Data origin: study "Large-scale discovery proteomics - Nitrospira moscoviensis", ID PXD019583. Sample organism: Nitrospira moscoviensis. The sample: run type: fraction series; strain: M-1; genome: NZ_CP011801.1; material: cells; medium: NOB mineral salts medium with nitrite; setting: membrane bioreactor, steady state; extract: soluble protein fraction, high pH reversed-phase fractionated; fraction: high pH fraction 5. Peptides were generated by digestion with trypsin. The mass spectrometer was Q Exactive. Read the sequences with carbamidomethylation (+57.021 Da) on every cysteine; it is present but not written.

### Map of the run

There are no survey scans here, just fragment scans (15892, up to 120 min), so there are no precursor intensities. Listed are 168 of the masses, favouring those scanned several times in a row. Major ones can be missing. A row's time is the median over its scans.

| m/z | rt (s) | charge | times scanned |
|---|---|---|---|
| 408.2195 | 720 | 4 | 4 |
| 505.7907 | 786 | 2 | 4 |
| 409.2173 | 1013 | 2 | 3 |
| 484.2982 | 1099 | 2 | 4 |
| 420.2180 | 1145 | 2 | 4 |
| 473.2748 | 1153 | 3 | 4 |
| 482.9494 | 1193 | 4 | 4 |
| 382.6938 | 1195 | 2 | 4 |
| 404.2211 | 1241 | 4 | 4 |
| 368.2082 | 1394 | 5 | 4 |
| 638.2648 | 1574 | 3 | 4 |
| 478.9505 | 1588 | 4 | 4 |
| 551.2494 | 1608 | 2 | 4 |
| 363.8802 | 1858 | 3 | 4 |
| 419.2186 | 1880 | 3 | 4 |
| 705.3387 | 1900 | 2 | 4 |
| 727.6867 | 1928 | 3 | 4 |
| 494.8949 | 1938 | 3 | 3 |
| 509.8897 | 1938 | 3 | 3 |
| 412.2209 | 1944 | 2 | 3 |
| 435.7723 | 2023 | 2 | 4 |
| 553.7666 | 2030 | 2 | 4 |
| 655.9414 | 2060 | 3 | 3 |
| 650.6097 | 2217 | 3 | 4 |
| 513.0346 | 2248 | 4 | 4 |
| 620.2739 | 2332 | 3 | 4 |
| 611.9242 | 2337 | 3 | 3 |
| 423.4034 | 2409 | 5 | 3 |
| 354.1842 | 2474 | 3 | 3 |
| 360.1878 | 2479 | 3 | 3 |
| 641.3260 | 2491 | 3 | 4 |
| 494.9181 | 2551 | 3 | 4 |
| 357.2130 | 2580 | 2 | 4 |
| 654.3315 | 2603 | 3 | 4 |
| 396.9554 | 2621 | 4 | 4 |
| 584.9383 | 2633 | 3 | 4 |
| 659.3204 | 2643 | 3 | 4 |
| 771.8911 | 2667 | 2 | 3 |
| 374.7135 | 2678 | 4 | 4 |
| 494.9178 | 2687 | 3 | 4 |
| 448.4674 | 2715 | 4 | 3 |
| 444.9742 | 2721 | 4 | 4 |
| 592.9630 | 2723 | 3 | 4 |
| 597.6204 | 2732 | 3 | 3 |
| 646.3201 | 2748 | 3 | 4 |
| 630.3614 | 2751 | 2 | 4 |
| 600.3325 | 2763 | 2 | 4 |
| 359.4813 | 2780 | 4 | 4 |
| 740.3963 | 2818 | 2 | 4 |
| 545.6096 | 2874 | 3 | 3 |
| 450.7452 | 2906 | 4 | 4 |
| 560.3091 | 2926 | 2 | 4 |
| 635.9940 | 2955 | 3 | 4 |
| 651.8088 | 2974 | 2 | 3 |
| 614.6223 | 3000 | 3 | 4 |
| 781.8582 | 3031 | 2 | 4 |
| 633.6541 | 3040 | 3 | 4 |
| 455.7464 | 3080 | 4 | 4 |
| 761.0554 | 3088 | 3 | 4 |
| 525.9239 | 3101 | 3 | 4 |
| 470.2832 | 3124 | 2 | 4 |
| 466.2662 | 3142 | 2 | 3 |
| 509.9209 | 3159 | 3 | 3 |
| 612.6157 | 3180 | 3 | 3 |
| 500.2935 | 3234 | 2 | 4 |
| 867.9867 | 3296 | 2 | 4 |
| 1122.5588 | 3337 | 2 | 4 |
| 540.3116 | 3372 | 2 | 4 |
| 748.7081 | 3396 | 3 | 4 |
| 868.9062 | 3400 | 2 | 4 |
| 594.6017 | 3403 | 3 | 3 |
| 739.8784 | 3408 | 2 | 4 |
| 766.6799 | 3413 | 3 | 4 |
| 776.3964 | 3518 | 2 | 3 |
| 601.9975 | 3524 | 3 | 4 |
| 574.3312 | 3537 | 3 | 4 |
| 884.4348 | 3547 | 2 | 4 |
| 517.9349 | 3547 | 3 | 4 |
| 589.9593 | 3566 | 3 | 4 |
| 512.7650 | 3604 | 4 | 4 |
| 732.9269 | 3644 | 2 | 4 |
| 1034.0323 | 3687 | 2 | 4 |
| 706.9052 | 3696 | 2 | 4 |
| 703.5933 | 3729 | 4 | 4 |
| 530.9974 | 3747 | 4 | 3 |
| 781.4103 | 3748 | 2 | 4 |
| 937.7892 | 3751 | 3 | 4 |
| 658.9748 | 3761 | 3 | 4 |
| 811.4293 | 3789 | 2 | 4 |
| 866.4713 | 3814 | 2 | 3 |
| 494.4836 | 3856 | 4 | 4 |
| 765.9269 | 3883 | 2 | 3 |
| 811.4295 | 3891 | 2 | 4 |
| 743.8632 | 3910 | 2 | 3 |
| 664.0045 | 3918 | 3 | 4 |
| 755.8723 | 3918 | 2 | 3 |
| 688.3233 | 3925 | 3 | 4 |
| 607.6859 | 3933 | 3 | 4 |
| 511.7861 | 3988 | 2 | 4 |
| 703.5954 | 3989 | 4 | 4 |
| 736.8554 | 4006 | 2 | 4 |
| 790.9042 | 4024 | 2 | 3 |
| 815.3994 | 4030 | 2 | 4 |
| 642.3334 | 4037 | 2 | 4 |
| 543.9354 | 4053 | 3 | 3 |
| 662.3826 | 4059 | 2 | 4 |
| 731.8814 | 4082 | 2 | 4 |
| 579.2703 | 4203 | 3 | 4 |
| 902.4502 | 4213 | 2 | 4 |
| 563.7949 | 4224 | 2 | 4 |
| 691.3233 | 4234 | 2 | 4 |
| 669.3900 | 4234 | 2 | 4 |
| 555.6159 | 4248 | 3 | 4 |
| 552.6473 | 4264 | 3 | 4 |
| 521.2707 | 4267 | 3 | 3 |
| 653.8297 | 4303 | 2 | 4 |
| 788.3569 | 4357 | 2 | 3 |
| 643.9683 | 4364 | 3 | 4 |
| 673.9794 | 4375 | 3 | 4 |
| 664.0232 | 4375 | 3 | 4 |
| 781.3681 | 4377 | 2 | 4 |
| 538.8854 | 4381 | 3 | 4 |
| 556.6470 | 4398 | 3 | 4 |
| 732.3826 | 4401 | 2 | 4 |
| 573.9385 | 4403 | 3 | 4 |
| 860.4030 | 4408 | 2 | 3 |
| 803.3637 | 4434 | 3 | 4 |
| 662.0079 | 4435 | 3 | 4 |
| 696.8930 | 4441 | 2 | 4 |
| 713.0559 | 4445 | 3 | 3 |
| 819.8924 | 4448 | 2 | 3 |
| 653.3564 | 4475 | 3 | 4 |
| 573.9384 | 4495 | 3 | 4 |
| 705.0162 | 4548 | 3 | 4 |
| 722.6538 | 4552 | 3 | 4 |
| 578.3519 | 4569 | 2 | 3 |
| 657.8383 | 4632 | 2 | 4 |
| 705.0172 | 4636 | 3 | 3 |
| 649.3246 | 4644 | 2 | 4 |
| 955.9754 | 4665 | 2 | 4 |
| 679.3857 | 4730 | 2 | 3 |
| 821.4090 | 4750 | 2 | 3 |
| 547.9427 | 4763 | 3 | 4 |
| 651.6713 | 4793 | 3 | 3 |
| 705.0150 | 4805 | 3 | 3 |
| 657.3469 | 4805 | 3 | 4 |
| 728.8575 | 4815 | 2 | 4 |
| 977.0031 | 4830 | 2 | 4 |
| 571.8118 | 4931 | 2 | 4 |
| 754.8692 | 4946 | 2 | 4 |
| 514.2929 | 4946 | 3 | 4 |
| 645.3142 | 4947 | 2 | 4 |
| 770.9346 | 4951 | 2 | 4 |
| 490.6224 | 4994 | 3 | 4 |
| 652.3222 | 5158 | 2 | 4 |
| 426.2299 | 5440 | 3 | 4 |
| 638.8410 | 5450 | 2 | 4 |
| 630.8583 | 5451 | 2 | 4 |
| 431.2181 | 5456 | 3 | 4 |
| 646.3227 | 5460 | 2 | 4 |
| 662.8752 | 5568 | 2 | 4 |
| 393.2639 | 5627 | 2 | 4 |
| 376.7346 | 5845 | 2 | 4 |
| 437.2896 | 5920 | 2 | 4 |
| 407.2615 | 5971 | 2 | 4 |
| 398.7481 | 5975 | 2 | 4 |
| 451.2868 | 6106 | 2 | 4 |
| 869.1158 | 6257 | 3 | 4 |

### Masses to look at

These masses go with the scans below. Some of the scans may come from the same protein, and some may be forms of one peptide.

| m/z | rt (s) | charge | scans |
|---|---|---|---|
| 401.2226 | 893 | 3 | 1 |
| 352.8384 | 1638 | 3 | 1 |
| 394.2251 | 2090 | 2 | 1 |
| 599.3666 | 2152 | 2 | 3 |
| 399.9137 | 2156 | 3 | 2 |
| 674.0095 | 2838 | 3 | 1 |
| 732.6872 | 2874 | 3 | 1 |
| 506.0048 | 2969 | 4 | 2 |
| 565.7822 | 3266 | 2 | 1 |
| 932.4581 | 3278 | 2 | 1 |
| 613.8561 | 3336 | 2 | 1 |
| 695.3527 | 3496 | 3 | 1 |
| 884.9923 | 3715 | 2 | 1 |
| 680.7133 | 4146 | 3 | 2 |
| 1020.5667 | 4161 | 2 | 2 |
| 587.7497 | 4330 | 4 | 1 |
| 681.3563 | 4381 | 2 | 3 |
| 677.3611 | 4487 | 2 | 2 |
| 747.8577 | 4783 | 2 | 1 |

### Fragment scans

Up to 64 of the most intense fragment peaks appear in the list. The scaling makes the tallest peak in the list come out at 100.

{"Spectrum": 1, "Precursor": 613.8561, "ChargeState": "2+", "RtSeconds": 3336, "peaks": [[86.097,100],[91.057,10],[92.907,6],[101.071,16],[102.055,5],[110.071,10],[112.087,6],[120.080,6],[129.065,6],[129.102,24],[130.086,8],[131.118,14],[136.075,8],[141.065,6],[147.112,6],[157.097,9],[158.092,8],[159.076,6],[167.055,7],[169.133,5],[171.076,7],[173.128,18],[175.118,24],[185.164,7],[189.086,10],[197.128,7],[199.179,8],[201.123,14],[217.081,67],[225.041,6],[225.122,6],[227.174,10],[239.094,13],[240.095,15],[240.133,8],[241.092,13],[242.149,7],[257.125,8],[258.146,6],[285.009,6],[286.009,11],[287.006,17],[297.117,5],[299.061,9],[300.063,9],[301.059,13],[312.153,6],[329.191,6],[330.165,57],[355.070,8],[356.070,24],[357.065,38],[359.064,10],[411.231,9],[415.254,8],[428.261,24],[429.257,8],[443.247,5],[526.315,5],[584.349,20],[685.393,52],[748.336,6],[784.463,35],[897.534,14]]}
Identified fragments:
175.12 y1
428.26 y4
584.35 y6
685.39 y7
784.46 y8
217.08 b2
330.17 b3
443.25 b4
158.09 y1-NH3
411.23 y4-NH3
312.15 b3-H2O
189.09 a2
415.25 a4
129.10 GV-CO internal
141.07 TG-H2O internal
157.10 GV internal
159.08 TG internal
169.13 VP-CO internal
173.13 VT-CO internal
197.13 VP internal
199.18 LL-CO internal
201.12 VT internal
227.17 LL internal
86.10 immonium L/I
102.06 immonium E
112.09 immonium R-NH3
Best hit: SELLVTGVPVGR
Chance of being right: 0.99

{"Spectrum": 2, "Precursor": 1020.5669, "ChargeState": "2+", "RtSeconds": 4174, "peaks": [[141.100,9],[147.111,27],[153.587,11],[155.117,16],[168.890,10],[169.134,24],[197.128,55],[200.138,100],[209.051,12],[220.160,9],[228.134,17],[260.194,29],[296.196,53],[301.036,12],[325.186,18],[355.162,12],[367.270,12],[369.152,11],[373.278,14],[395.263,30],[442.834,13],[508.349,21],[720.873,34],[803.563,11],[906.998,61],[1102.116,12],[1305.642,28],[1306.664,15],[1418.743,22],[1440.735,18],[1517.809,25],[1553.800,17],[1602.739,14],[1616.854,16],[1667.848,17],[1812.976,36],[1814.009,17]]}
Identified fragments:
147.11 y1
260.19 y2
373.28 y3
1305.64 y11
1418.74 y12
1517.81 y13
1616.85 y14
1812.98 y16
907.00 y16++
228.13 b2
325.19 b3
1667.85 b15
200.14 a2
169.13 PV-CO internal
197.13 PV internal
296.20 PVV internal
395.26 PVVV internal
Best hit: NIPVVVLTSSREEQDLIK
Chance of being right: 0.99

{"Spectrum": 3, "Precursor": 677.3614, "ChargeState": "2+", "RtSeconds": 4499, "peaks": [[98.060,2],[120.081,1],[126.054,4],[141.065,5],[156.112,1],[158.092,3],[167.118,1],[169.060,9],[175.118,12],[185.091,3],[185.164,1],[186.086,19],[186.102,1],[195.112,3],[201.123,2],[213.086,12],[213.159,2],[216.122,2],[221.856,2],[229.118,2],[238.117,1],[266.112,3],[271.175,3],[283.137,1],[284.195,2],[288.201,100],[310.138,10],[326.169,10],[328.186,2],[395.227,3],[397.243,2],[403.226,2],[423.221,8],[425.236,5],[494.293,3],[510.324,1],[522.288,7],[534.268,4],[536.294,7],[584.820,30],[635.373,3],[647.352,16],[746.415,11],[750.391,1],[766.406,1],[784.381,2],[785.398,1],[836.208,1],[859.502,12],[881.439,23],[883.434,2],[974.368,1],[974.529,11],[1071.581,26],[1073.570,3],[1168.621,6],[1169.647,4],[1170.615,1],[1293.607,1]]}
Identified fragments:
175.12 y1
288.20 y2
403.23 y3
534.27 y4
647.35 y5
746.42 y6
859.50 y7
974.53 y8
1071.58 y9
536.29 y9++
584.82 y10++
186.09 b2
283.14 b3
271.18 y2-NH3
169.06 b2-NH3
266.11 b3-NH3
158.09 a2
167.12 PP-CO internal
185.09 PD-CO internal
185.16 LV-CO internal
195.11 PP internal
201.12 DL-CO internal
213.09 PD internal
213.16 LV internal
229.12 DL internal
310.14 PPD internal
326.17 PDL internal
328.19 DLV internal
423.22 PPDL internal
425.24 PDLV internal
522.29 PPDLV internal
635.37 PPDLVL internal
Best hit: ANPPDLVLMDIR
Chance of being right: 0.99

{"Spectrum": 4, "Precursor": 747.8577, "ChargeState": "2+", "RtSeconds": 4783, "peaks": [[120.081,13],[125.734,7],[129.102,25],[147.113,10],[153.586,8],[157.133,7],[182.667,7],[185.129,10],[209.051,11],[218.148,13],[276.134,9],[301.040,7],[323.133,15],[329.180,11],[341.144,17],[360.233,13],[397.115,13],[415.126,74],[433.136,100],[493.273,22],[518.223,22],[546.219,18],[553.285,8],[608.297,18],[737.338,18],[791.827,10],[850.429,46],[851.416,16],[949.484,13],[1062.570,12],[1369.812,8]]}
Identified fragments: nothing assigned
Best hit: not identified

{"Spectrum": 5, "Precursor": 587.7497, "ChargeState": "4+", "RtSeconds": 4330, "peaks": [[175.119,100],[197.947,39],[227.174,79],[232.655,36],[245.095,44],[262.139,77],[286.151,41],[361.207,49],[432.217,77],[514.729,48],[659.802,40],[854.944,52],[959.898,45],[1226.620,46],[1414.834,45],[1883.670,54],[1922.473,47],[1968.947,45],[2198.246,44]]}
Identified fragments: nothing assigned
Best hit: none found

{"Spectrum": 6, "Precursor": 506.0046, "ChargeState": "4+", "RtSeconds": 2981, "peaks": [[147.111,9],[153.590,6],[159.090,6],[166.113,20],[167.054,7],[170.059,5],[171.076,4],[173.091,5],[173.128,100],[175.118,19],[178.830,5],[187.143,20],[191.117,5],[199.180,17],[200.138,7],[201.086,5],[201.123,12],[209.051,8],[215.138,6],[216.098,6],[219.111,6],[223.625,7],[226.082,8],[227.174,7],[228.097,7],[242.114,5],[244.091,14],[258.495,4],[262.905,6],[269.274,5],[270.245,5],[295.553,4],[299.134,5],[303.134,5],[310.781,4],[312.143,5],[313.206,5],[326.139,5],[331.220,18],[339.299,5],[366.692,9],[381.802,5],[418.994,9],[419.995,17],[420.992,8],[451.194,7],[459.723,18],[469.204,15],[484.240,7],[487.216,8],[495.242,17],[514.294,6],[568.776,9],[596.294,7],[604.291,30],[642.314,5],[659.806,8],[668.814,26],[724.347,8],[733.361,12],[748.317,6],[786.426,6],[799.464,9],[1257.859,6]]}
Identified fragments:
175.12 y1
331.22 y2
166.11 y2++
223.63 y3++
366.69 y6++
459.72 y8++
495.24 y9++
568.78 y10++
604.29 y11++
668.81 y12++
201.12 b2
313.21 y2-H2O
659.81 y12-H2O++
724.35 y13-NH3++
173.13 a2
173.09 EA-CO internal
191.12 AF-CO internal
201.09 EA internal
216.10 SQ internal
219.11 AF internal
226.08 EN-H2O internal
244.09 EN internal
Best hit: SLENLKEAFAGESQAN[Deamidated]RR
Chance of being right: 0.98

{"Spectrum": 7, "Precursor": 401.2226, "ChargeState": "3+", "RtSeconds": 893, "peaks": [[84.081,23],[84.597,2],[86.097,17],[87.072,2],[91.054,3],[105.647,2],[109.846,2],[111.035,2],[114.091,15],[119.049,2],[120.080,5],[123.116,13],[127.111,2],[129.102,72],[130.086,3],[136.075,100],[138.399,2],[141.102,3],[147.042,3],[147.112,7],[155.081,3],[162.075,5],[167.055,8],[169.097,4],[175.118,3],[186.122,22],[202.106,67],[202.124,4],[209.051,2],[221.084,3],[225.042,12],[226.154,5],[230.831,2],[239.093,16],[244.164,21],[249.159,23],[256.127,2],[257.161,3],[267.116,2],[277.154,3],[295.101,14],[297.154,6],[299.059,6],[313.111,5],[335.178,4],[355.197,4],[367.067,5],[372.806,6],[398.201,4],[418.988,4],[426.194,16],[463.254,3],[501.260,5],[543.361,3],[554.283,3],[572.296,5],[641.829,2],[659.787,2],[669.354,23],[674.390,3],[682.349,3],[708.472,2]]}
Identified fragments:
147.11 y1
244.16 y2
501.26 y5
572.30 y6
669.35 y7
335.18 y7++
463.25 y10++
277.15 b2
129.10 y1-H2O
130.09 y1-NH3
226.15 y2-H2O
355.20 y3-H2O
554.28 y6-H2O
249.16 a2
257.16 AGK internal
297.15 PAGA internal
426.19 PAGAE internal
84.08 immonium K-NH3
86.10 immonium L/I
136.08 immonium Y
Best hit: YLAGKPAGAEPK
Chance of being right: 0.99

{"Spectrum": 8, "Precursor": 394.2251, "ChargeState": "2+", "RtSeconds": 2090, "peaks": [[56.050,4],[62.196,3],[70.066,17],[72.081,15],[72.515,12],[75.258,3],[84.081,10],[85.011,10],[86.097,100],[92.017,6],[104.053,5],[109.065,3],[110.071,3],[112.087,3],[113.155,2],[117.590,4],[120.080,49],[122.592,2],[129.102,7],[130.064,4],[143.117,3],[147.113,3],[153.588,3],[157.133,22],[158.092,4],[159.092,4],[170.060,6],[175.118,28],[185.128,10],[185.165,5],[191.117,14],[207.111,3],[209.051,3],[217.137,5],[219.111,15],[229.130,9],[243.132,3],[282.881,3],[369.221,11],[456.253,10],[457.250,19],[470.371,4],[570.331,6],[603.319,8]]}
Identified fragments:
175.12 y1
369.22 y3
456.25 y4
603.32 y5
185.13 b2
158.09 y1-NH3
157.13 a2
191.12 AF-CO internal
219.11 AF internal
70.07 immonium P
86.10 immonium L/I
112.09 immonium R-NH3
120.08 immonium F
Best hit: LAFSPPR
Chance of being right: 0.90

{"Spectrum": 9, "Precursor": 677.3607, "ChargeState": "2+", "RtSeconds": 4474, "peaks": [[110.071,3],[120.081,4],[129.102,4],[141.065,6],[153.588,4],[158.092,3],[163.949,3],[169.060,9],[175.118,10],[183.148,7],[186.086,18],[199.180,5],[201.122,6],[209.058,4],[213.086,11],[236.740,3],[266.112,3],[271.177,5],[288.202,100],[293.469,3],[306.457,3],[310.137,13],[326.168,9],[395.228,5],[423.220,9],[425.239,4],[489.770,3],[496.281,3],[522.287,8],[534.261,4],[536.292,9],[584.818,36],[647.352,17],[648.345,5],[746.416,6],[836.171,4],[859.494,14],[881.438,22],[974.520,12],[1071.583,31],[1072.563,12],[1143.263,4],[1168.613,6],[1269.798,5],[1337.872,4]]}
The same precursor as scan 3 and at about the same time. Recurring here: that scan's y4, y5, y6, y7, y8, y9, y9++ and y10++.
Identified fragments:
175.12 y1
288.20 y2
534.26 y4
647.35 y5
746.42 y6
859.49 y7
974.52 y8
1071.58 y9
536.29 y9++
1168.61 y10
584.82 y10++
186.09 b2
271.18 y2-NH3
169.06 b2-NH3
266.11 b3-NH3
158.09 a2
213.09 PD internal
310.14 PPD internal
326.17 PDL internal
423.22 PPDL internal
425.24 PDLV internal
522.29 PPDLV internal
Best hit: ANPPDLVLMDIR
Chance of being right: 0.99

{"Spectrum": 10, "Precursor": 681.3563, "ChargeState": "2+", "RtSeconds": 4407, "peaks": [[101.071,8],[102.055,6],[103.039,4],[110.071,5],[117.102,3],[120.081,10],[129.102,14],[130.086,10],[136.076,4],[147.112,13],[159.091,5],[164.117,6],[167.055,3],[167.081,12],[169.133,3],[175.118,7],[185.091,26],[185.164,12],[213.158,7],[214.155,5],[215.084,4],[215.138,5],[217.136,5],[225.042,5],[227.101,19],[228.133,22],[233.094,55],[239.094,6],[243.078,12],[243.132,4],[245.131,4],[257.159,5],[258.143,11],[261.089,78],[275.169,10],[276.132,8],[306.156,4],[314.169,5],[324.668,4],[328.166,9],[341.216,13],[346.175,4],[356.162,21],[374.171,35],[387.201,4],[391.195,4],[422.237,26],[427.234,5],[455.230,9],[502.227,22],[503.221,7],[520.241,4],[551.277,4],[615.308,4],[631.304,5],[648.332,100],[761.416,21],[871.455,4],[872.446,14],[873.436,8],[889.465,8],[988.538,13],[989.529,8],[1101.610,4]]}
Identified fragments:
147.11 y1
275.17 y2
422.24 y3
551.28 y4
648.33 y5
324.67 y5++
761.42 y6
889.47 y7
988.54 y8
1101.61 y9
261.09 b2
374.17 b3
129.10 y1-H2O
130.09 y1-NH3
257.16 y2-H2O
258.14 y2-NH3
631.30 y5-NH3
871.46 y7-H2O
872.45 y7-NH3
243.08 b2-H2O
356.16 b3-H2O
455.23 b4-H2O
102.06 a1
233.09 a2
346.18 a3
185.16 IV-CO internal
213.16 IV internal
217.14 MI-CO internal
227.10 PE internal
228.13 VQ internal
245.13 MI internal
276.13 FQ internal
341.22 IVQ internal
502.23 PEFQ internal
101.07 immonium Q
120.08 immonium F
Best hit: EMIVQIPEFQK
Chance of being right: 0.99

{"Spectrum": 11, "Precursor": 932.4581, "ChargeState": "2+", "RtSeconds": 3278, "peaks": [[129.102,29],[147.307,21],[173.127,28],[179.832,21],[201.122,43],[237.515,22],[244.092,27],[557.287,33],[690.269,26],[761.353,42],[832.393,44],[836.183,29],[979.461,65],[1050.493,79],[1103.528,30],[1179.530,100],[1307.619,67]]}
Identified fragments:
761.35 y7
832.39 y8
979.46 y9
1050.49 y10
1179.53 y11
1307.62 y12
201.12 b2
557.29 b5
173.13 a2
244.09 EN internal
Best hit: SLENLKEAFAGESQANR
Chance of being right: 0.90

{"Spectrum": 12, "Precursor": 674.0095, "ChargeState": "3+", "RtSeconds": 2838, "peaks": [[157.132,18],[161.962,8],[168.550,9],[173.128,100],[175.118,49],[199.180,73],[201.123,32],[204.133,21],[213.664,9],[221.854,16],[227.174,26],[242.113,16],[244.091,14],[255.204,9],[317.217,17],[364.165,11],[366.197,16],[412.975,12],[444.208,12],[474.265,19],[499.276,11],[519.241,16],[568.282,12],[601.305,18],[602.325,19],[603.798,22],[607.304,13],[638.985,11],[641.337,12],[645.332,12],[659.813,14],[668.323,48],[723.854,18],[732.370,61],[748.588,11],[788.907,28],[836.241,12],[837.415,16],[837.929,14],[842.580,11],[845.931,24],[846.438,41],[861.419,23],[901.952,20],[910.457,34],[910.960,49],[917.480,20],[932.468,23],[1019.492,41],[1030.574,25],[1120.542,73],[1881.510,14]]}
Compared with scan 6, this peptide measures about 0.98 Da lighter. The peaks in common include that scan's b2 and y1. Moved by the same mass, divided by the ion's charge: that scan's y6++ to 366.20, y10++ to 568.28, y11++ to 603.80, y12++ to 668.32.
Identified fragments:
175.12 y1
366.20 y6++
568.28 y10++
603.80 y11++
668.32 y12++
732.37 y13++
788.91 y14++
845.93 y15++
910.46 y16++
607.30 y16+++
201.12 b2
444.21 b4
499.28 y4-NH3
659.81 y12-NH3++
723.85 y13-NH3++
837.42 y15-NH3++
901.95 y16-NH3++
173.13 a2
244.09 EN internal
846.44 y15++ 13C
910.96 y16++ 13C
Best hit: SLENLKEAFAGESQANRR
Chance of being right: 0.99

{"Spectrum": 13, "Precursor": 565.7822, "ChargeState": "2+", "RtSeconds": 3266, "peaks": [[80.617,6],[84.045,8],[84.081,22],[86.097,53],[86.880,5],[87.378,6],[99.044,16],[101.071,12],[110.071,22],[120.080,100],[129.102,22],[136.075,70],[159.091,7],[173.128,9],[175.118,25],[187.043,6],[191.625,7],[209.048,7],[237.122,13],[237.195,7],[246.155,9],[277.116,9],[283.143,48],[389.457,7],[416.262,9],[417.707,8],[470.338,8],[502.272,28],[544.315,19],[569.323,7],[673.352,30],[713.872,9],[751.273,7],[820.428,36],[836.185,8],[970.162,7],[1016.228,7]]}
Identified fragments:
175.12 y1
246.16 y2
416.26 y4
544.32 y5
673.35 y6
820.43 y7
283.14 a2
277.12 FE internal
84.05 immonium E-H2O
101.07 immonium Q
120.08 immonium F
136.08 immonium Y
Best hit: FYFEQAVAR
Chance of being right: 0.99

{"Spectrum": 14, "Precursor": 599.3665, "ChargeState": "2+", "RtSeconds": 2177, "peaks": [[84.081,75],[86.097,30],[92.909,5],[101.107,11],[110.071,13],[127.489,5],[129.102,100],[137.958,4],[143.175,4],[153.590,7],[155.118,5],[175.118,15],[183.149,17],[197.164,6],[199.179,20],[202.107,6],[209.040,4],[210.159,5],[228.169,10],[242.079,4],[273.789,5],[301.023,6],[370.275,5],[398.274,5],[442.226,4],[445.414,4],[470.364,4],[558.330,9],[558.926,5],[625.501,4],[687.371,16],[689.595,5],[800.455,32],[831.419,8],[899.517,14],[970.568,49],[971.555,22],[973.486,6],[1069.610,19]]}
Identified fragments:
175.12 y1
558.33 y5
687.37 y6
800.46 y7
899.52 y8
970.57 y9
1069.61 y10
228.17 b2
398.27 b4
210.16 b2-H2O
101.11 a1
442.23 IEQA internal
84.08 immonium K-NH3
86.10 immonium L/I
Best hit: KVAVIEQALAR
Chance of being right: 0.99

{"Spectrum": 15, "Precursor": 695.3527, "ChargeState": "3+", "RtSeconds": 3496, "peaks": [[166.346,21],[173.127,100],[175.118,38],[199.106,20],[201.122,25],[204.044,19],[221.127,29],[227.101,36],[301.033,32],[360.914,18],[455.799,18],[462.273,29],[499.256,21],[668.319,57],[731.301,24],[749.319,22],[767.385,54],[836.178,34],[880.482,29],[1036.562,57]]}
Identified fragments:
175.12 y1
668.32 y6
767.39 y7
1036.56 y10
201.12 b2
173.13 a2
Best hit: SLPSGEGGYTVGVLVNANHGR
Chance of being right: 0.90

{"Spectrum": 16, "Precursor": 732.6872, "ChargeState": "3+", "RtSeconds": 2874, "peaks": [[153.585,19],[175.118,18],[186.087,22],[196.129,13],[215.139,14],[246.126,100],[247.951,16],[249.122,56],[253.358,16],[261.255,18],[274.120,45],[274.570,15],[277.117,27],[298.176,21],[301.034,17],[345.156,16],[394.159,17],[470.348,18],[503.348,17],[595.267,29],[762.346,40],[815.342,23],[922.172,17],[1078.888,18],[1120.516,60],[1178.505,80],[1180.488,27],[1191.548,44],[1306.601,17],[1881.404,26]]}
Identified fragments:
175.12 y1
595.27 y4
815.34 y6
1178.51 y9
1306.60 y10
277.12 b2
249.12 a2
Best hit: FEGQLTTIKPHEGYPCYR
Chance of being right: 0.90

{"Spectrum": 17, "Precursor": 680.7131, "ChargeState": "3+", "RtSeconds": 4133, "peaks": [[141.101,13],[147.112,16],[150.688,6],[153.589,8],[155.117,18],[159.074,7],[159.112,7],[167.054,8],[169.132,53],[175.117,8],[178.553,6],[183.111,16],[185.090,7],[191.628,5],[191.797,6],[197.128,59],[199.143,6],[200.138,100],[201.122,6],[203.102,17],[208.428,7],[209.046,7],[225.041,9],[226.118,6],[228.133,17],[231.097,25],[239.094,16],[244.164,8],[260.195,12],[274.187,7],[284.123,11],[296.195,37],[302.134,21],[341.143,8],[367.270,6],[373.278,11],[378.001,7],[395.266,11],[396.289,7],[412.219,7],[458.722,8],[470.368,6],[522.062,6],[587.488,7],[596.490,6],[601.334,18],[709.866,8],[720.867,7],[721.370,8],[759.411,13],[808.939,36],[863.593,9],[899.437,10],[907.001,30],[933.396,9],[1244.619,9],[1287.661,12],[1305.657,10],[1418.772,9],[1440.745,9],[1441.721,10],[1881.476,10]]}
Same neutral mass as scan 2, at another charge. Shared peaks include that scan's b2, y1, y2, y3, y11 and y16++.
Identified fragments:
147.11 y1
260.20 y2
373.28 y3
1305.66 y11
759.41 y13++
808.94 y14++
907.00 y16++
228.13 b2
200.14 a2
296.20 PVV internal
395.27 PVVV internal
Best hit: NIPVVVLTSSREEQDLIK
Chance of being right: 0.90

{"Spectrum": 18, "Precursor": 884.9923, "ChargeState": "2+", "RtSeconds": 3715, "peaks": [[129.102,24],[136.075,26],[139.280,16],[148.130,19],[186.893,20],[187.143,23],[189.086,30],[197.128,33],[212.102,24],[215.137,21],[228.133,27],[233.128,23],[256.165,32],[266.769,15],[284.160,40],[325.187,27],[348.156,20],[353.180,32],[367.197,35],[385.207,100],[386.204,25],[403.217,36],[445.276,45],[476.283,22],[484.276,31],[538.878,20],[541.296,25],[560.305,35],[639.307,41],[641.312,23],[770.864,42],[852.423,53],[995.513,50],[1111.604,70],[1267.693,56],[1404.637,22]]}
Identified fragments:
445.28 y4
560.31 y5
1111.60 y10
1267.69 y12
189.09 b2
403.22 b4
129.10 y1-H2O
995.51 y9-NH3
284.16 b3-H2O
385.21 b4-H2O
484.28 b5-H2O
541.30 b6-H2O
187.14 TI-CO internal
197.13 TI-H2O internal
212.10 PN internal
215.14 TI internal
228.13 VQ internal
256.17 VGV internal
325.19 VQP internal
639.31 PNIDQA internal
Best hit: STITVGVVQPNIDQAVK
Chance of being right: 0.90

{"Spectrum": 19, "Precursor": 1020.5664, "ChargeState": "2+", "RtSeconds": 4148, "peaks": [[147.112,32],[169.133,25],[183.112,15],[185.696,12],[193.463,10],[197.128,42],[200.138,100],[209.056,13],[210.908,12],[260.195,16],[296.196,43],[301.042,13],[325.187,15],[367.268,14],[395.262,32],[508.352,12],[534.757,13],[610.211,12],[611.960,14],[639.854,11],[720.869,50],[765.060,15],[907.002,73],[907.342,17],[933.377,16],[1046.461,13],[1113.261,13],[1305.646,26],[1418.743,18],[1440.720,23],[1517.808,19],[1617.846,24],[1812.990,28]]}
The same neutral mass as scan 17, at another charge and at about the same time. The peaks in common include scan 17's y1, y2, y11 and y16++.
Identified fragments:
147.11 y1
260.20 y2
1305.65 y11
1418.74 y12
1517.81 y13
1812.99 y16
907.00 y16++
325.19 b3
639.85 b12-NH3++
200.14 a2
169.13 PV-CO internal
197.13 PV internal
296.20 PVV internal
395.26 PVVV internal
Best hit: NIPVVVLTSSREEQDLIK
Chance of being right: 0.90

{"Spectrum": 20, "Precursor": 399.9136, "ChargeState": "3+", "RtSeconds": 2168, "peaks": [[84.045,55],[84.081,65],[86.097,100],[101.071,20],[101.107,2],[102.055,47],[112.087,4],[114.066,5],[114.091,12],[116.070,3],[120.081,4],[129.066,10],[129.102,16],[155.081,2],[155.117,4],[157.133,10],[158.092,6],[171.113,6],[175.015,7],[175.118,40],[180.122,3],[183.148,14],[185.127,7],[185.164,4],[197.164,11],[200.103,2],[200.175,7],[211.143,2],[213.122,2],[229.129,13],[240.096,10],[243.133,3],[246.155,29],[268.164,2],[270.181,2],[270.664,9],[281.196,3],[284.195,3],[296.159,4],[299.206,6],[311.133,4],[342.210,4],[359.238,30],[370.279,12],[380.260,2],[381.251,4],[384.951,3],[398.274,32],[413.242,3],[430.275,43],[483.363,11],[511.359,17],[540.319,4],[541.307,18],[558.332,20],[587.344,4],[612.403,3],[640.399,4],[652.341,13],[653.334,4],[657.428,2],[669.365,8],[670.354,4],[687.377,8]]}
Same neutral mass as scan 14, in a different charge state and at about the same time. Shared peaks include scan 14's b4, y1, y5 and y6.
Identified fragments:
175.12 y1
246.16 y2
359.24 y3
180.12 y3++
430.28 y4
558.33 y5
687.38 y6
299.21 b3
398.27 b4
511.36 b5
640.40 b6
158.09 y1-NH3
229.13 y2-NH3
342.21 y3-NH3
541.31 y5-NH3
669.37 y6-H2O
670.35 y6-NH3
211.14 b2-NH3
281.20 b3-H2O
380.26 b4-H2O
381.25 b4-NH3
101.11 a1
200.18 a2
370.28 a4
483.36 a5
612.40 a6
157.13 AL-CO internal
171.11 VA internal
185.13 AL internal
200.10 QA internal
243.13 IE internal
270.18 VAV internal
284.20 AVI internal
84.05 immonium E-H2O
84.08 immonium K-NH3
86.10 immonium L/I
101.07 immonium Q
102.06 immonium E
112.09 immonium R-NH3
Best hit: KVAVIEQALAR
Chance of being right: 0.99

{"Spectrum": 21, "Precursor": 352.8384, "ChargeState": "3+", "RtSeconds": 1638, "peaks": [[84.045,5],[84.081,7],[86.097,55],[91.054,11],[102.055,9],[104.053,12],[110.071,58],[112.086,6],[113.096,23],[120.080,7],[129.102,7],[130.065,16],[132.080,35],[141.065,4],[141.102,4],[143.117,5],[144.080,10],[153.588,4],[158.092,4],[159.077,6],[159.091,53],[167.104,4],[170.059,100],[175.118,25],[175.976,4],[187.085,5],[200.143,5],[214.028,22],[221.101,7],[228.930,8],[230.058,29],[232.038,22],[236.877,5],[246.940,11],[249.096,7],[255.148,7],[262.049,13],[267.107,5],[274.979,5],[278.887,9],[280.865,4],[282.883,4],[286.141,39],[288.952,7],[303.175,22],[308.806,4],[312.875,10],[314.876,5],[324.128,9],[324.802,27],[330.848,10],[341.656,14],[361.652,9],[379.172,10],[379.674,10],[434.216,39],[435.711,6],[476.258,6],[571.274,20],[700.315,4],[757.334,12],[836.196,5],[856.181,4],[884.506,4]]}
Identified fragments:
175.12 y1
303.18 y2
434.22 y3
571.27 y4
286.14 y4++
700.32 y5
757.33 y6
379.17 y6++
435.71 y7++
158.09 y1-NH3
341.66 y5-H2O++
249.10 EH-H2O internal
267.11 EH internal
324.13 GEH internal
84.05 immonium E-H2O
86.10 immonium L/I
102.06 immonium E
104.05 immonium M
110.07 immonium H
112.09 immonium R-NH3
159.09 immonium W
Best hit: WLGEHMQR
Chance of being right: 0.99

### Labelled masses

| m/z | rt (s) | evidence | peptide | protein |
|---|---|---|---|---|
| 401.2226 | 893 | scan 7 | YLAGKPAGAEPK | Putative Ferredoxin-NADP(+) reductase (A0A0K2GCC5) |
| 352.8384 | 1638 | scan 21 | WLGEHMQR | Putative Histidine kinase family (A0A0K2GER9) |
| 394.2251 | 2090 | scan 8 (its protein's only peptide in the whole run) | LAFSPPR | DUF218 domain-containing protein (A0A0K2GIF6) (rests on one peptide) |
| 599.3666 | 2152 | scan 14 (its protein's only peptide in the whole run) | KVAVIEQALAR | cobT (rests on one peptide) |
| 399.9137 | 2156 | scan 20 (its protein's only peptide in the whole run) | KVAVIEQALAR | cobT (rests on one peptide) |
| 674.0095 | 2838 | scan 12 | SLENLKEAFAGESQANRR | rbr |
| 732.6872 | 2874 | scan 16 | FEGQLTTIKPHEGYPCYR | moeB |
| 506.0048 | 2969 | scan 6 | SLENLKEAFAGESQAN[Deamidated]RR | rbr |
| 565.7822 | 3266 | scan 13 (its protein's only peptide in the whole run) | FYFEQAVAR | asparagine synthase (glutamine-hydrolyzing) (A0A0K2GD31) (rests on one peptide) |
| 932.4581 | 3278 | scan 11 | SLENLKEAFAGESQANR | rbr |
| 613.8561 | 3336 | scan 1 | SELLVTGVPVGR | dmpA |
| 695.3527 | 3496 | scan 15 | SLPSGEGGYTVGVLVNANHGR | dmpA |
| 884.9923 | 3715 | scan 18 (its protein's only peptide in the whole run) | STITVGVVQPNIDQAVK | lnt (rests on one peptide) |
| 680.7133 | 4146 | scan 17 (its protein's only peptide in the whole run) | NIPVVVLTSSREEQDLIK | Response regulator receiver protein (A0A0K2GDQ9) (rests on one peptide) |
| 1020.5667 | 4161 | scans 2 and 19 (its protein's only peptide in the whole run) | NIPVVVLTSSREEQDLIK | Response regulator receiver protein (A0A0K2GDQ9) (rests on one peptide) |
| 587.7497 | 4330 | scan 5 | unknown | - |
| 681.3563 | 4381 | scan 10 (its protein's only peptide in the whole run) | EMIVQIPEFQK | Putative Peptidyl-prolyl cis-trans isomerase D (A0A0K2G8J9) (rests on one peptide) |
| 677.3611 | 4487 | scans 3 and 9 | ANPPDLVLMDIR | Putative Histidine kinase family (A0A0K2GER9) |
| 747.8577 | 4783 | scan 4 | unknown | - |

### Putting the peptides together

- Scans 1 and 15: 2 peptides of Peptidase S58 (dmpA, A0A0K2G6X3). These scans cover residues 264-284 and 286-297 of its 436 residues.
- Scans 3, 9 and 21: 2 peptides of Putative Histidine kinase family (NITMOv2_2701, A0A0K2GER9). These scans cover residues 46-57 and 372-379 of its 685 residues.
- Scans 6, 11 and 12: 2 peptides of Rubrerythrin (rbr, A0A0K2GF07). These scans cover residues 10-27 of its 141 residues.